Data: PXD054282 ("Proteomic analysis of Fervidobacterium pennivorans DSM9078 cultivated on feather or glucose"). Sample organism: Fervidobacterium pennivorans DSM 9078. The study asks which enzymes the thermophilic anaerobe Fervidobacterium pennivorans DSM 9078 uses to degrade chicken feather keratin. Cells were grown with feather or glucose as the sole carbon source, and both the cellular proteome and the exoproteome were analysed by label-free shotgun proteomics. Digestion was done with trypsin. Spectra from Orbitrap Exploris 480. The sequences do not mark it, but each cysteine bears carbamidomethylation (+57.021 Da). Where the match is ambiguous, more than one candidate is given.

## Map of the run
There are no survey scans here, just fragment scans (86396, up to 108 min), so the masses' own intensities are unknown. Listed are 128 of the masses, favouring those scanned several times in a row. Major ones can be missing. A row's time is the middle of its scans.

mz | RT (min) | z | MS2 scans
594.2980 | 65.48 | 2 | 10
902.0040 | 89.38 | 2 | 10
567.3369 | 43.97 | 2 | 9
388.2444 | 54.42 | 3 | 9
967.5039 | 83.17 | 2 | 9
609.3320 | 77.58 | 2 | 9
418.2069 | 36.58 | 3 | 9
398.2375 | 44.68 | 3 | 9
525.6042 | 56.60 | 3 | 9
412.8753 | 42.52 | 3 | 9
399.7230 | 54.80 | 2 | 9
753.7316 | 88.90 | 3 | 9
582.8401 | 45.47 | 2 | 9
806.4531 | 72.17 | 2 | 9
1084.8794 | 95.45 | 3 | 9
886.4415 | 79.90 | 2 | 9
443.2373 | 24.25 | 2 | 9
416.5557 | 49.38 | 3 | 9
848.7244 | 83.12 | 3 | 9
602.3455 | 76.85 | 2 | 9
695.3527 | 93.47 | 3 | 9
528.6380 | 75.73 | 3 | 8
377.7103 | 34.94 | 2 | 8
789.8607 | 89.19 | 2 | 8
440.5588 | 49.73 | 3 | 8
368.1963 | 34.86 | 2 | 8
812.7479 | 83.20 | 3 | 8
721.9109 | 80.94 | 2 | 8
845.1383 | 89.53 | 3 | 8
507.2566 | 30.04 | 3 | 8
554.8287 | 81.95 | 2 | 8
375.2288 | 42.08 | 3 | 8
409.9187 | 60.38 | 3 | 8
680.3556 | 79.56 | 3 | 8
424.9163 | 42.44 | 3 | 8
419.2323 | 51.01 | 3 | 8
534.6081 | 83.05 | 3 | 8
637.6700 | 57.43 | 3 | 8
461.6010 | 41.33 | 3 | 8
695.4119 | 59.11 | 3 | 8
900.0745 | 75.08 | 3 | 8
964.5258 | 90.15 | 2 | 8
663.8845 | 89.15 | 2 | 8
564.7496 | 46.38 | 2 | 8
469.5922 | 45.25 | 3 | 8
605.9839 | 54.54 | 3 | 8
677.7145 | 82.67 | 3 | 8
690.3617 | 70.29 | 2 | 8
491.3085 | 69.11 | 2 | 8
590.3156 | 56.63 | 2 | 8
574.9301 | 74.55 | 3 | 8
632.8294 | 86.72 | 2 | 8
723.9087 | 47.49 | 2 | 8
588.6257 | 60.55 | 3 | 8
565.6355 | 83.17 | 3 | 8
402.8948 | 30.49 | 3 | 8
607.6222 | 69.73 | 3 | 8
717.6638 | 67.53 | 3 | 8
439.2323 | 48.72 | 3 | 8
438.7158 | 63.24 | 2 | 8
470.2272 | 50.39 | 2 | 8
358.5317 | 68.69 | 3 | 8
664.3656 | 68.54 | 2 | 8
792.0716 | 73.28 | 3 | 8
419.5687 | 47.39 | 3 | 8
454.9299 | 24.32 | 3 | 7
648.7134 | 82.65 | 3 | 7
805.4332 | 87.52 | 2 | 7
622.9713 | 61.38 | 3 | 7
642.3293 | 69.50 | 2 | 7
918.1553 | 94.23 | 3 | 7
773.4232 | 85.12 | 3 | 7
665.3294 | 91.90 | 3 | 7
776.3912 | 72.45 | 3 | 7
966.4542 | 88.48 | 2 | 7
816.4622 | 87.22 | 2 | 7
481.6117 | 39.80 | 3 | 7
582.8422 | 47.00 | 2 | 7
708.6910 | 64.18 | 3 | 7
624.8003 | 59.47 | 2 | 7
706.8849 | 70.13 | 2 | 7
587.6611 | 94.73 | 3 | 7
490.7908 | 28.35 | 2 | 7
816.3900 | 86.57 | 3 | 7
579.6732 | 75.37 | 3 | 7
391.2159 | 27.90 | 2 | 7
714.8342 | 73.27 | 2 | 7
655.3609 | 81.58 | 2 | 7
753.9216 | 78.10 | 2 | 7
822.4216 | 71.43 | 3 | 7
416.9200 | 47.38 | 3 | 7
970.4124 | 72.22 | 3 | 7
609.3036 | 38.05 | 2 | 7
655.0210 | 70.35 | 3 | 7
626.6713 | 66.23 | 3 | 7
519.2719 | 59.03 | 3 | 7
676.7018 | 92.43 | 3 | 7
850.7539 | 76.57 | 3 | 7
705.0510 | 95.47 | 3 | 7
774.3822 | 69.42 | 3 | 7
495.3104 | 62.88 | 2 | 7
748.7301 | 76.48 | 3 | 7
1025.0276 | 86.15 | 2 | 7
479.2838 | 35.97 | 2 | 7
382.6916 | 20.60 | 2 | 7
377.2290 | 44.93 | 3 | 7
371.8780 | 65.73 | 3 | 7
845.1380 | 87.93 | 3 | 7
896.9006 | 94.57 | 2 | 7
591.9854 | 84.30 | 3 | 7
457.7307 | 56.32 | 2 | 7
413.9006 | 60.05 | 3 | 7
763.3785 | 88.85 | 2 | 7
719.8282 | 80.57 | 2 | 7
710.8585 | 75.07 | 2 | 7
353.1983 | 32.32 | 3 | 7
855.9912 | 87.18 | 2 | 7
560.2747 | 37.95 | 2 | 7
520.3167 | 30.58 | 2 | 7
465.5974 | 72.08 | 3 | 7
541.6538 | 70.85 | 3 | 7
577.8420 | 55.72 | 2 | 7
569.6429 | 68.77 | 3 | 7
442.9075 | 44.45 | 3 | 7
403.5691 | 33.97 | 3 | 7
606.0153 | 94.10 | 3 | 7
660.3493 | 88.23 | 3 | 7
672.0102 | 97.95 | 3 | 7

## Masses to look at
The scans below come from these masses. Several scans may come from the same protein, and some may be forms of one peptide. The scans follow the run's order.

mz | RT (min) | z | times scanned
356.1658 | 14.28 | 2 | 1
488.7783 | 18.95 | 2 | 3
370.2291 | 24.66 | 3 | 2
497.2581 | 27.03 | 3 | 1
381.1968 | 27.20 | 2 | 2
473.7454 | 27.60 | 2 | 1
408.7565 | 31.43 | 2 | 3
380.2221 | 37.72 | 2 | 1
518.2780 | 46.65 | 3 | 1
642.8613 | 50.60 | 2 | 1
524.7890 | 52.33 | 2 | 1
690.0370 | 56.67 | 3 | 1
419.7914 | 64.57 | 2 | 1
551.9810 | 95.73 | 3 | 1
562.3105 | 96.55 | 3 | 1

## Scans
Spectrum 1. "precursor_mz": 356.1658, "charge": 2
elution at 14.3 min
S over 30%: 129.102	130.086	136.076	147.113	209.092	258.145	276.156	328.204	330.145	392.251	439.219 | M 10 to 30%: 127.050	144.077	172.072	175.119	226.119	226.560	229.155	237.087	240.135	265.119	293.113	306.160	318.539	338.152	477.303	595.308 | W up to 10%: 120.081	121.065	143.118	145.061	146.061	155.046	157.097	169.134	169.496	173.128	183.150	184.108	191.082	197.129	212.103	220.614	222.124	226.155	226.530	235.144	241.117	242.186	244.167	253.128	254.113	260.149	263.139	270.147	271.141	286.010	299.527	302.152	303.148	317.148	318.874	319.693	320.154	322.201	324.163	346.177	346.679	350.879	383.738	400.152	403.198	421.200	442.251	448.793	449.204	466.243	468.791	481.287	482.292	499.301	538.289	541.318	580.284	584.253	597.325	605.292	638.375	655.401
Peptide call: no peptide assigned

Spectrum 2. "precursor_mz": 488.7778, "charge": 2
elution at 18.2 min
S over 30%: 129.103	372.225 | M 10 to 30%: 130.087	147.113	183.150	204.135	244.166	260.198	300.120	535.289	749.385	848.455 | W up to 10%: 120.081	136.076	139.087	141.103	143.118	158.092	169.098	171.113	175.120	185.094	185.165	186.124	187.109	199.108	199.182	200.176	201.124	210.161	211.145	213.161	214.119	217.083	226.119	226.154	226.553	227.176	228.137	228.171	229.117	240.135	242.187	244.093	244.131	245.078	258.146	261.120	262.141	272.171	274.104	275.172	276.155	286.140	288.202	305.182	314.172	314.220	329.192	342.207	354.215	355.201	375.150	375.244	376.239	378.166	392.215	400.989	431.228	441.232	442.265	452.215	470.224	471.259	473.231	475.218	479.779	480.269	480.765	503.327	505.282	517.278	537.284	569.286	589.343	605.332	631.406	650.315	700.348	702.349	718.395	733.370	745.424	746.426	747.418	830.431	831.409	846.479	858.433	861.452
Peptide call: KVVDYPAGK - secure
Protein: 1-phosphofructokinase (Ferpe_1774, H9UE84)
Annotation:
129.103 y1-H2O+
130.087 y1-NH3+
136.076 imm Y
147.113 y1+
186.124 y2-H2O+
187.109 y2-NH3+
200.176 a2+
204.135 y2+
210.161 b2-H2O+
211.145 b2-NH3+
226.119 internal-PAG
228.171 b2+
258.146 y3-NH3+
275.172 y3+
314.172 internal-VVD
354.215 y4-H2O+
355.201 y4-NH3+
372.225 y4+
378.166 internal-VDY
442.265 b4+
475.218 internal-VDYP
480.269 p-NH3++
535.289 y5+
605.332 b5+
650.315 y6+
749.385 y7+
848.455 y8+

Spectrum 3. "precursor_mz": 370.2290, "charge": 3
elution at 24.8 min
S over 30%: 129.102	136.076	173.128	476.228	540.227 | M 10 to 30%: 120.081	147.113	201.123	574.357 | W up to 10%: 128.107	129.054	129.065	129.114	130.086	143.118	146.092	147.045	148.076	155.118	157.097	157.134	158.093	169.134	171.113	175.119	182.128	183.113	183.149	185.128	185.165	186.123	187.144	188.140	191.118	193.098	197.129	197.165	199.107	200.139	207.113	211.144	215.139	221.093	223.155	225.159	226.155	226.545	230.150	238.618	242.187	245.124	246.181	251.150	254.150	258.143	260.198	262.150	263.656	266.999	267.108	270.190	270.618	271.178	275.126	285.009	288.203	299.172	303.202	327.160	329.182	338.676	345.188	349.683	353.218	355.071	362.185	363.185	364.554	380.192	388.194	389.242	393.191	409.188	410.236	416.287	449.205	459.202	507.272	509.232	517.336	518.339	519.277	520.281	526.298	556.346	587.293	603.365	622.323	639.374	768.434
Peptide call: KVIEIHELK - probable
Protein: 1-phosphofructokinase (Ferpe_1774, H9UE84)
Annotation:
129.102 y1-H2O+
130.086 y1-NH3+
147.113 y1+
211.144 b2-NH3+
242.187 y2-H2O+
260.198 y2+
263.656 y4++
364.554 p-NH3+++
389.242 y3+
526.298 y4+
639.374 y5+
768.434 y6+
Looks chimeric with: YGTIGVK, 2+, precursor 369.21. Ions: b2+ 221.093, y2+ 246.181, y3+ 303.202, y4+ 416.287, y5+ 517.336, y6+ 574.357

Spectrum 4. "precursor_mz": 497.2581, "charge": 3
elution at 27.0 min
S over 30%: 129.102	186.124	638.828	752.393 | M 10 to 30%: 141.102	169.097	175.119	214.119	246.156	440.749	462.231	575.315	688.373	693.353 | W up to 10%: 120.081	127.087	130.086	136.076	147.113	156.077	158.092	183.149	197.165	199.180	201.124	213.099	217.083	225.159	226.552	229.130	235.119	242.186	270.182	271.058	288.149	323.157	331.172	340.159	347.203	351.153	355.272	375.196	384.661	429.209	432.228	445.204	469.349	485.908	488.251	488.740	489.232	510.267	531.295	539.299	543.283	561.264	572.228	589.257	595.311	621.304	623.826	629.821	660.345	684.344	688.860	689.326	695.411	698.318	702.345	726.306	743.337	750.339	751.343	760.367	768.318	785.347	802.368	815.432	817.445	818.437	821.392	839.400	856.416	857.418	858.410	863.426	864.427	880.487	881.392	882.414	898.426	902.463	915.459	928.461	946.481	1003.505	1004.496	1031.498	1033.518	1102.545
Peptide call: NVSSREEIISEAR - secure
Protein: 1-phosphofructokinase (Ferpe_1774, H9UE84)
Annotation:
158.092 y1-NH3+
175.119 y1+
186.124 a2+
201.124 internal-IS
214.119 b2+
217.083 internal-SE
229.130 y2-NH3+
246.156 y2+
331.172 internal-SSR
375.196 y3+
445.204 y4-NH3+
462.231 y4+
543.283 y9-NH3++
575.315 y5+
595.311 y10++
629.821 y11-H2O++
638.828 y11++
785.347 b7-NH3+
802.368 b7+
817.445 y7+
898.426 b8-NH3+
915.459 b8+
946.481 y8+
Looks chimeric with: IKIEYATR, 2+, precursor 497.29. Ions: b2+ 242.186, y3+ 347.203, b3+ 355.272, y4+ 510.267, y6+ 752.393, y7+ 880.487

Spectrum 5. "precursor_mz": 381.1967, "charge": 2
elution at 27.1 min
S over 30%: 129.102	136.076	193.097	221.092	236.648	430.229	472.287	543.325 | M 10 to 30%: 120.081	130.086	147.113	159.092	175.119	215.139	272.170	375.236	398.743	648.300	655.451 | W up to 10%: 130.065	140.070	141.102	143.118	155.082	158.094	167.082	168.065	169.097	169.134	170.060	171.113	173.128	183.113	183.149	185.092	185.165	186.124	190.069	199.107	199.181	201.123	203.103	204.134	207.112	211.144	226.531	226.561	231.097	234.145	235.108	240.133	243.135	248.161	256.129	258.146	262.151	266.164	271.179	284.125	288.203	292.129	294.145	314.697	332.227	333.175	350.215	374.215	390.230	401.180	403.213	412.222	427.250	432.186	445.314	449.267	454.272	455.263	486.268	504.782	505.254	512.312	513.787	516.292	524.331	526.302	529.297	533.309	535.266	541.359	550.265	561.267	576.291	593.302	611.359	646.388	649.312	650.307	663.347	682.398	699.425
Peptide call: ISMPGEK - probable
Protein: 1-phosphofructokinase (Ferpe_1774, H9UE84)
Annotation:
129.102 y1-H2O+
130.086 y1-NH3+
147.113 y1+
173.128 a2+
183.113 b2-H2O+
201.123 b2+
258.146 y2-H2O+
333.175 y3+
412.222 y4-H2O+
430.229 y4+
561.267 y5+
648.300 y6+

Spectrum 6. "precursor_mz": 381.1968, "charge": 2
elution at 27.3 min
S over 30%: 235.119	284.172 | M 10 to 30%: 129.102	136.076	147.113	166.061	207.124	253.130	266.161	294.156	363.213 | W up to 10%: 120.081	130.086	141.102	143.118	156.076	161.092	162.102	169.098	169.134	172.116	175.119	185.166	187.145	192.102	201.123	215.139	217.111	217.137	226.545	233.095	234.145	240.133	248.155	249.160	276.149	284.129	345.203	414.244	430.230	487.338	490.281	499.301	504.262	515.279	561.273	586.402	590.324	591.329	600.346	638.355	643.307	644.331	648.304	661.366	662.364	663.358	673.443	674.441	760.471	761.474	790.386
Same precursor as scan 5 and at about the same time. The peaks in common include scan 5's b2+, y1+, y4+, y5+ and y6+.
Peptide call: ISMPGEK - probable
Protein: 1-phosphofructokinase (Ferpe_1774, H9UE84)
Annotation:
129.102 y1-H2O+
130.086 y1-NH3+
147.113 y1+
201.123 b2+
430.230 y4+
561.273 y5+
648.304 y6+

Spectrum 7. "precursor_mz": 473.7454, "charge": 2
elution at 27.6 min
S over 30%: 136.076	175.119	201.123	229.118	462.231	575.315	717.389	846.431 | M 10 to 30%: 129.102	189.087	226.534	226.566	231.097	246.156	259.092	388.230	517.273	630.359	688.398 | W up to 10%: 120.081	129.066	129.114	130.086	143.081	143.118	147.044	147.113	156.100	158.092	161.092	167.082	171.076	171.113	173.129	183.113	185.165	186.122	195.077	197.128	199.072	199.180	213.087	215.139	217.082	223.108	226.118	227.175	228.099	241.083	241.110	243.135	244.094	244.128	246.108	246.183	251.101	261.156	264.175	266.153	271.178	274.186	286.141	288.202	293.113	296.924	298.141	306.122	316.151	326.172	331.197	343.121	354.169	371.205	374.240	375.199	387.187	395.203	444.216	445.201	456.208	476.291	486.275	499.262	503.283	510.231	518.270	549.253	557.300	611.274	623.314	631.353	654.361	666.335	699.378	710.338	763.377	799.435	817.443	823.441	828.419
Against scan 4, the neutral mass is about 543.28 Da lighter. Recurring here: that scan's y1+, y2+, y3+, y4+, y5+ and y7+. Moved by the same mass: that scan's b7+ to 259.092 (b2+ here).
Peptide call: EEIISEAR - secure
Protein: 1-phosphofructokinase (Ferpe_1774, H9UE84)
Annotation:
129.114 imm R
158.092 y1-NH3+
175.119 y1+
223.108 y4-NH3++
231.097 a2+
241.083 b2-H2O+
246.156 y2+
259.092 b2+
354.169 b3-H2O+
375.199 y3+
444.216 y4-H2O+
445.201 y4-NH3+
462.231 y4+
557.300 y5-H2O+
575.315 y5+
688.398 y6+
799.435 y7-H2O+
817.443 y7+
Looks chimeric with: VESLENVR, 2+, precursor 473.25. Ions: b2+ 229.118, y2+ 274.186, b3+ 316.151, y3+ 388.230, y4+ 517.273, y5+ 630.359, y6+ 717.389, y7+ 846.431

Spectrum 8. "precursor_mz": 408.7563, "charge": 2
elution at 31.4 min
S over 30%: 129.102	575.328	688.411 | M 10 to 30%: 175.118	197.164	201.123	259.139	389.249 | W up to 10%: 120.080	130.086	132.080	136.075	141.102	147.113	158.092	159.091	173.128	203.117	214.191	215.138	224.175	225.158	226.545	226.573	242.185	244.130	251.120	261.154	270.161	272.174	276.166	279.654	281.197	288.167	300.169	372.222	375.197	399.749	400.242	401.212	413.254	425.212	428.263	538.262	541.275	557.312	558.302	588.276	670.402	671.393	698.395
Peptide call: unidentified

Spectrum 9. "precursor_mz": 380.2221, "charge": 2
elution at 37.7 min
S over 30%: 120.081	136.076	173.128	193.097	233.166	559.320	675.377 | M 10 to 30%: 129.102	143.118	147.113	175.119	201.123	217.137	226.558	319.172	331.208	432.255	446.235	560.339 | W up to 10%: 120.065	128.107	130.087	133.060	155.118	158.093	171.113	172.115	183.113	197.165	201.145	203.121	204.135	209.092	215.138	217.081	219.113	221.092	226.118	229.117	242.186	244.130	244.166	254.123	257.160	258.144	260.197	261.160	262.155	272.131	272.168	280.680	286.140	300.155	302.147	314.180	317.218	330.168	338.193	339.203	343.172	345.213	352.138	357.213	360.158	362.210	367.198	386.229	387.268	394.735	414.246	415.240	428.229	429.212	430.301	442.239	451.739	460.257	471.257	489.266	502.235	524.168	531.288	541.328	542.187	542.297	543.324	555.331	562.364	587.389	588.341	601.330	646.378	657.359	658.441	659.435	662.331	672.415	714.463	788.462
Peptide call: unidentified

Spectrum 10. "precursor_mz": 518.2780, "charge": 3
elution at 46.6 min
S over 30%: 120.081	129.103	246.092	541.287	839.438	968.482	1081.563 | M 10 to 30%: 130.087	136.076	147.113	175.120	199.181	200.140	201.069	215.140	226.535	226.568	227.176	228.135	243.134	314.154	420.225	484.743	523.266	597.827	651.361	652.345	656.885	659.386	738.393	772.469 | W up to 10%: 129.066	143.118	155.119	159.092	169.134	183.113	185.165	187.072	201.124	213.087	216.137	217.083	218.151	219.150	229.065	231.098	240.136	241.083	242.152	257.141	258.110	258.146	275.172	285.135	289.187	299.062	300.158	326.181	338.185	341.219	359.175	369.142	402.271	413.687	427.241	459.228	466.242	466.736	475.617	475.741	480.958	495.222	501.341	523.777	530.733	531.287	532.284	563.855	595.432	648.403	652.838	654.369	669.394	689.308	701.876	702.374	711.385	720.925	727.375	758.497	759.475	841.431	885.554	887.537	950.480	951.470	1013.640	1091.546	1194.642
Peptide call: MNIILETSKGQYR - secure
Protein: 1-phosphofructokinase (Ferpe_1774, H9UE84)
Annotation:
136.076 imm Y
175.120 y1+
229.065 b2-NH3+
246.092 b2+
326.181 y5++
338.185 y2+
341.219 internal-NII
359.175 b3+
420.225 y7++
466.242 y3+
475.741 y8-H2O++
484.743 y8++
523.266 y4+
532.284 y9-H2O++
541.287 y9++
597.827 y10++
651.361 y5+
654.369 y11++
702.374 y12-H2O++
711.385 y12++
738.393 y6+
839.438 y7+
950.480 y8-H2O+
951.470 y8-NH3+
968.482 y8+
1081.563 y9+
1194.642 y10+
Looks chimeric with: LKGELQIIKENLR, 3+, precursor 518.65. Ions: y4+ 531.287, y5+ 659.386, b6+ 669.394, y6+ 772.469, y7+ 885.554

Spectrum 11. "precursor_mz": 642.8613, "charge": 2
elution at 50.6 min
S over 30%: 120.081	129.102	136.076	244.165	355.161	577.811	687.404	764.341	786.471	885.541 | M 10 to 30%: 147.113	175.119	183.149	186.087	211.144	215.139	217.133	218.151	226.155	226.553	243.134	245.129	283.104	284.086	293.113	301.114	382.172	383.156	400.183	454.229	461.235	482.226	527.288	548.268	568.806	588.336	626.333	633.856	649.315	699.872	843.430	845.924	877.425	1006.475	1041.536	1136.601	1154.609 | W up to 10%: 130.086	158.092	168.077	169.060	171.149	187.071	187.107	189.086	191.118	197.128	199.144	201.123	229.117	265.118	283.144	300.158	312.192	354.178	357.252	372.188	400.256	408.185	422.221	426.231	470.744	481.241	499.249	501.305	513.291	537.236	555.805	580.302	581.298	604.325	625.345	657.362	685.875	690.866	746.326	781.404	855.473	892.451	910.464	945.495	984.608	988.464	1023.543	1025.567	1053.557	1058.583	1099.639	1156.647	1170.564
Peptide call: QGDVVVVSGSLPK - secure
Protein: 1-phosphofructokinase (Ferpe_1774, H9UE84)
Annotation:
129.102 y1-H2O+
130.086 y1-NH3+
147.113 y1+
158.092 a2+
168.077 b2-H2O+
169.060 b2-NH3+
186.087 b2+
226.155 y2-H2O+
244.165 y2+
283.104 b3-H2O+
284.086 b3-NH3+
301.114 b3+
357.252 y3+
372.188 a4+
382.172 b4-H2O+
383.156 b4-NH3+
400.183 b4+
481.241 b5-H2O+
482.226 b5-NH3+
499.249 b5+
501.305 y5+
581.298 b6-NH3+
588.336 y6+
633.856 p-H2O++
687.404 y7+
786.471 y8+
885.541 y9+
910.464 b10-H2O+
984.608 y10+
1023.543 b11-H2O+
1099.639 y11+
1156.647 y12+

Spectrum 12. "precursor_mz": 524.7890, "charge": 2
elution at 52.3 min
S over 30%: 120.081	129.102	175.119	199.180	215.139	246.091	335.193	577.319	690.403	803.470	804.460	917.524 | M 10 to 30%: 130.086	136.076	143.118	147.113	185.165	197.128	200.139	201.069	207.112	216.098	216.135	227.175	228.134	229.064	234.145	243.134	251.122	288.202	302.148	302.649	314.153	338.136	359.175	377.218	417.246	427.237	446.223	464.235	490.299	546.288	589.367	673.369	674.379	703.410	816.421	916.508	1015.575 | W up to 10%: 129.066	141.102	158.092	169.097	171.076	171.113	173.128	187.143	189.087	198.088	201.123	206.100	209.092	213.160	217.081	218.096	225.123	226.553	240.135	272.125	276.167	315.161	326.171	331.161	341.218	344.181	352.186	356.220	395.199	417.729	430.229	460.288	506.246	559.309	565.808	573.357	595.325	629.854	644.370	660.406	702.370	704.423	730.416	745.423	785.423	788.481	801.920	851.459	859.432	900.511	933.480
Compared with scan 10, this peptide measures about 504.25 Da lighter. Recurring here: that scan's b2+ and b3+. Shifted by that mass: that scan's y5+ to 147.113 (y1+ here), y6+ to 234.145 (y2+ here), y7+ to 335.193 (y3+ here), y8+ to 464.235 (y4+ here), y9+ to 577.319 (y5+ here).
Peptide call: MNIILETSK - secure
Protein: 1-phosphofructokinase (Ferpe_1774, H9UE84)
Annotation:
129.102 y1-H2O+
130.086 y1-NH3+
147.113 y1+
216.135 y2-H2O+
218.096 a2+
229.064 b2-NH3+
234.145 y2+
246.091 b2+
326.171 internal-LET-H2O
335.193 y3+
341.218 internal-NII
344.181 internal-LET
356.220 internal-ILE
359.175 b3+
446.223 y4-H2O+
464.235 y4+
559.309 y5-H2O+
577.319 y5+
690.403 y6+
900.511 y8-NH3+
917.524 y8+
Looks chimeric with: LLSKDVLEKELER, 3+, precursor 524.64. Ions: y1+ 175.119, b2+ 227.175, y3+ 417.246, y4+ 546.288, y5+ 674.379, y7+ 916.508, y8+ 1015.575

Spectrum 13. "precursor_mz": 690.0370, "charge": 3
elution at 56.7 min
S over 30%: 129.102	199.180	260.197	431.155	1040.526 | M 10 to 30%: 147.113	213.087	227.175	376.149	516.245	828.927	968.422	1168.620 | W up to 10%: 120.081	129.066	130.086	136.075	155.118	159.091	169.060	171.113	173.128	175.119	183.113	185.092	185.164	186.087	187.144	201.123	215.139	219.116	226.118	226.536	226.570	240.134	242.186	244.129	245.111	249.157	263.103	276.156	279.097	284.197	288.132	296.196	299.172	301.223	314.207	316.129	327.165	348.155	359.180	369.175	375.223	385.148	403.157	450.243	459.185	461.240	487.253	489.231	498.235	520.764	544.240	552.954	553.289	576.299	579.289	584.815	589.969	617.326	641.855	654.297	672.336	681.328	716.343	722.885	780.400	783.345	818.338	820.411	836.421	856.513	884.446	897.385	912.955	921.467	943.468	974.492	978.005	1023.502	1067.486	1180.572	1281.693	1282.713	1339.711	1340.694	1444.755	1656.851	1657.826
Peptide call: LIGQPDYIKPNLHEFQR - secure
Protein: 1-phosphofructokinase (Ferpe_1774, H9UE84)
Annotation:
120.081 imm F
136.075 imm Y
175.119 y1+
199.180 a2+
227.175 b2+
284.197 b3+
299.172 internal-IGQ
376.149 internal-PDY
450.243 y3+
489.231 internal-PDYI
520.764 y8++
576.299 y9-NH3++
579.289 y4+
584.815 y9++
617.326 internal-PDYIK
716.343 y5+
722.885 y11++
780.400 y12++
820.411 y13-NH3++
828.927 y13++
884.446 y14-NH3++
912.955 y15-NH3++
921.467 y15++
943.468 y7+
978.005 y16++
1023.502 y8-NH3+
1040.526 y8+
1168.620 y9+
1281.693 y10+
1444.755 y11+
1656.851 y13+

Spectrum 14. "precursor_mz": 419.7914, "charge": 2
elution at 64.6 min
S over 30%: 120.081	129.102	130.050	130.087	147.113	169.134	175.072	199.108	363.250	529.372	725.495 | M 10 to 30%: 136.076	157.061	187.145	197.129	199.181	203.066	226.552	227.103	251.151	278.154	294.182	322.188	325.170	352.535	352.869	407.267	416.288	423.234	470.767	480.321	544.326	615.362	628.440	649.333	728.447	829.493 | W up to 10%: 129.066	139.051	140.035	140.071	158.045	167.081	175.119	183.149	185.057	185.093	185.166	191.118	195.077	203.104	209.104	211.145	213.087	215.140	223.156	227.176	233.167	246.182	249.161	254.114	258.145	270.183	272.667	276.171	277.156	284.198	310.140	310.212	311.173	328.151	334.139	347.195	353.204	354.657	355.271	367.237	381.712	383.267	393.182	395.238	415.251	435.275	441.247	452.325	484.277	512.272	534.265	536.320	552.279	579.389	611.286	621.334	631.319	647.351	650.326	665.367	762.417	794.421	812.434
Peptide call: IPVIGLVK - secure
Protein: N-acylglucosamine-6-phosphate 2-epimerase (Ferpe_1014, H9UC80)
Annotation:
129.102 y1-H2O+
130.087 y1-NH3+
147.113 y1+
183.149 a2+
211.145 b2+
246.182 y2+
270.183 internal-VIG
284.198 internal-IGL
310.212 b3+
363.250 y7++
367.237 internal-PVIG
383.267 internal-VIGL
416.288 y4+
452.325 a5+
480.321 b5+
529.372 y5+
579.389 internal-PVIGLV
628.440 y6+
725.495 y7+

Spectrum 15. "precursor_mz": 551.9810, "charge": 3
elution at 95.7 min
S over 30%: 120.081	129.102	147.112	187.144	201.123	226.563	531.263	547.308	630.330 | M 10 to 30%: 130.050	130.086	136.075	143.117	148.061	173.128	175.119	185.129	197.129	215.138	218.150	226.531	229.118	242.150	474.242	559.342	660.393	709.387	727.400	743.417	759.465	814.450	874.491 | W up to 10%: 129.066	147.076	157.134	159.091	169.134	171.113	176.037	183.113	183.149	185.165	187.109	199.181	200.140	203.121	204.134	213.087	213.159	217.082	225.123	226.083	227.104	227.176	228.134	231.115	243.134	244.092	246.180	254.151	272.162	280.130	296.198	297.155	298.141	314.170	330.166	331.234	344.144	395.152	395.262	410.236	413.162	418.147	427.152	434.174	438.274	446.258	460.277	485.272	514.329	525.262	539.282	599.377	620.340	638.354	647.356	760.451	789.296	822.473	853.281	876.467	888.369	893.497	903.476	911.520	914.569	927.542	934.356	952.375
Peptide call: ELGGVSIAIALVGGANGR - probable
Protein: 1-phosphofructokinase (Ferpe_1774, H9UE84)
Annotation:
175.119 y1+
215.138 a2+
225.123 b2-H2O+
228.134 internal-LGG
243.134 b2+
272.162 a3+
474.242 y5+
525.262 b6-H2O+
531.263 y6+
630.330 y7+
638.354 b7-H2O+
709.387 b8-H2O+
727.400 b8+
743.417 y8+
814.450 y9+
822.473 b9-H2O+
911.520 b10+
927.542 y10+

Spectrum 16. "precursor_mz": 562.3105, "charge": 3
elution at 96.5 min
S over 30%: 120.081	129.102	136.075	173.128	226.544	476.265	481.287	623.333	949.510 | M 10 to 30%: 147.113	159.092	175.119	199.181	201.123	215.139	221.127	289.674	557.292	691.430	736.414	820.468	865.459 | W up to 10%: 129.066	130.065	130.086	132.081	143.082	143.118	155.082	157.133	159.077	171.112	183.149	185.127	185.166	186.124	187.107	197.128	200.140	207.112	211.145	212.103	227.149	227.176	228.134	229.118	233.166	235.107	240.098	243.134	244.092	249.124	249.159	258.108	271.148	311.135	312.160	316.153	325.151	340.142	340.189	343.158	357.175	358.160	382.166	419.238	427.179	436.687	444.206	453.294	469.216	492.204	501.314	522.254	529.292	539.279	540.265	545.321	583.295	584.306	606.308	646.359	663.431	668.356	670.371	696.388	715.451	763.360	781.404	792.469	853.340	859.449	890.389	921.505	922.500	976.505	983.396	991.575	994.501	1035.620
Peptide call: NRPIPLEELFGMIR - secure
Protein: N-acylglucosamine-6-phosphate 2-epimerase (Ferpe_1014, H9UC80)
Annotation:
120.081 imm F
175.119 y1+
271.148 b2+
289.674 b5++
340.189 internal-PLE
419.238 y3+
453.294 a4+
476.265 y4+
481.287 b4+
606.308 y5-NH3+
623.333 y5+
663.431 a6+
691.430 b6+
736.414 y6+
792.469 a7+
820.468 b7+
865.459 y7+
949.510 b8+
976.505 y8-H2O+
994.501 y8+

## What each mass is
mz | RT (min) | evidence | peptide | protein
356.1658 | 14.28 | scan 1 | not assigned | -
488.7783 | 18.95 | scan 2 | KVVDYPAGK | 1-phosphofructokinase (H9UE84)
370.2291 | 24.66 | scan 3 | KVIEIHELK | 1-phosphofructokinase (H9UE84)
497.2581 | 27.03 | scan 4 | NVSSREEIISEAR | 1-phosphofructokinase (H9UE84)
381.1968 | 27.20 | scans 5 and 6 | ISMPGEK | 1-phosphofructokinase (H9UE84)
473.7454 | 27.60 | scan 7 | EEIISEAR | 1-phosphofructokinase (H9UE84)
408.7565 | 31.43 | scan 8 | not assigned | -
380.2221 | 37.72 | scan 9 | not assigned | -
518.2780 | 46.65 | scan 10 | MNIILETSKGQYR | 1-phosphofructokinase (H9UE84)
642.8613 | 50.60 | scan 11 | QGDVVVVSGSLPK | 1-phosphofructokinase (H9UE84)
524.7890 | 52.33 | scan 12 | MNIILETSK | 1-phosphofructokinase (H9UE84)
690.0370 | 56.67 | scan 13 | LIGQPDYIKPNLHEFQR | 1-phosphofructokinase (H9UE84)
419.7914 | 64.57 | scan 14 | IPVIGLVK | N-acylglucosamine-6-phosphate 2-epimerase (H9UC80)
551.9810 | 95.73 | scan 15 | ELGGVSIAIALVGGANGR | 1-phosphofructokinase (H9UE84)
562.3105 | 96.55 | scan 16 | NRPIPLEELFGMIR | N-acylglucosamine-6-phosphate 2-epimerase (H9UC80)

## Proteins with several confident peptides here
- Scans 2, 3, 4, 5, 6, 7, 10, 11, 12, 13 and 15: 10 peptides of 1-phosphofructokinase (Ferpe_1774, H9UE84). These scans cover residues 30-38, 48-65, 89-108, 127-139, 173-189 and 194-215 of its 309 residues.
- Scans 14 and 16: 2 peptides of N-acylglucosamine-6-phosphate 2-epimerase (Ferpe_1014, H9UC80). These scans cover residues 57-64 and 98-111 of its 231 residues.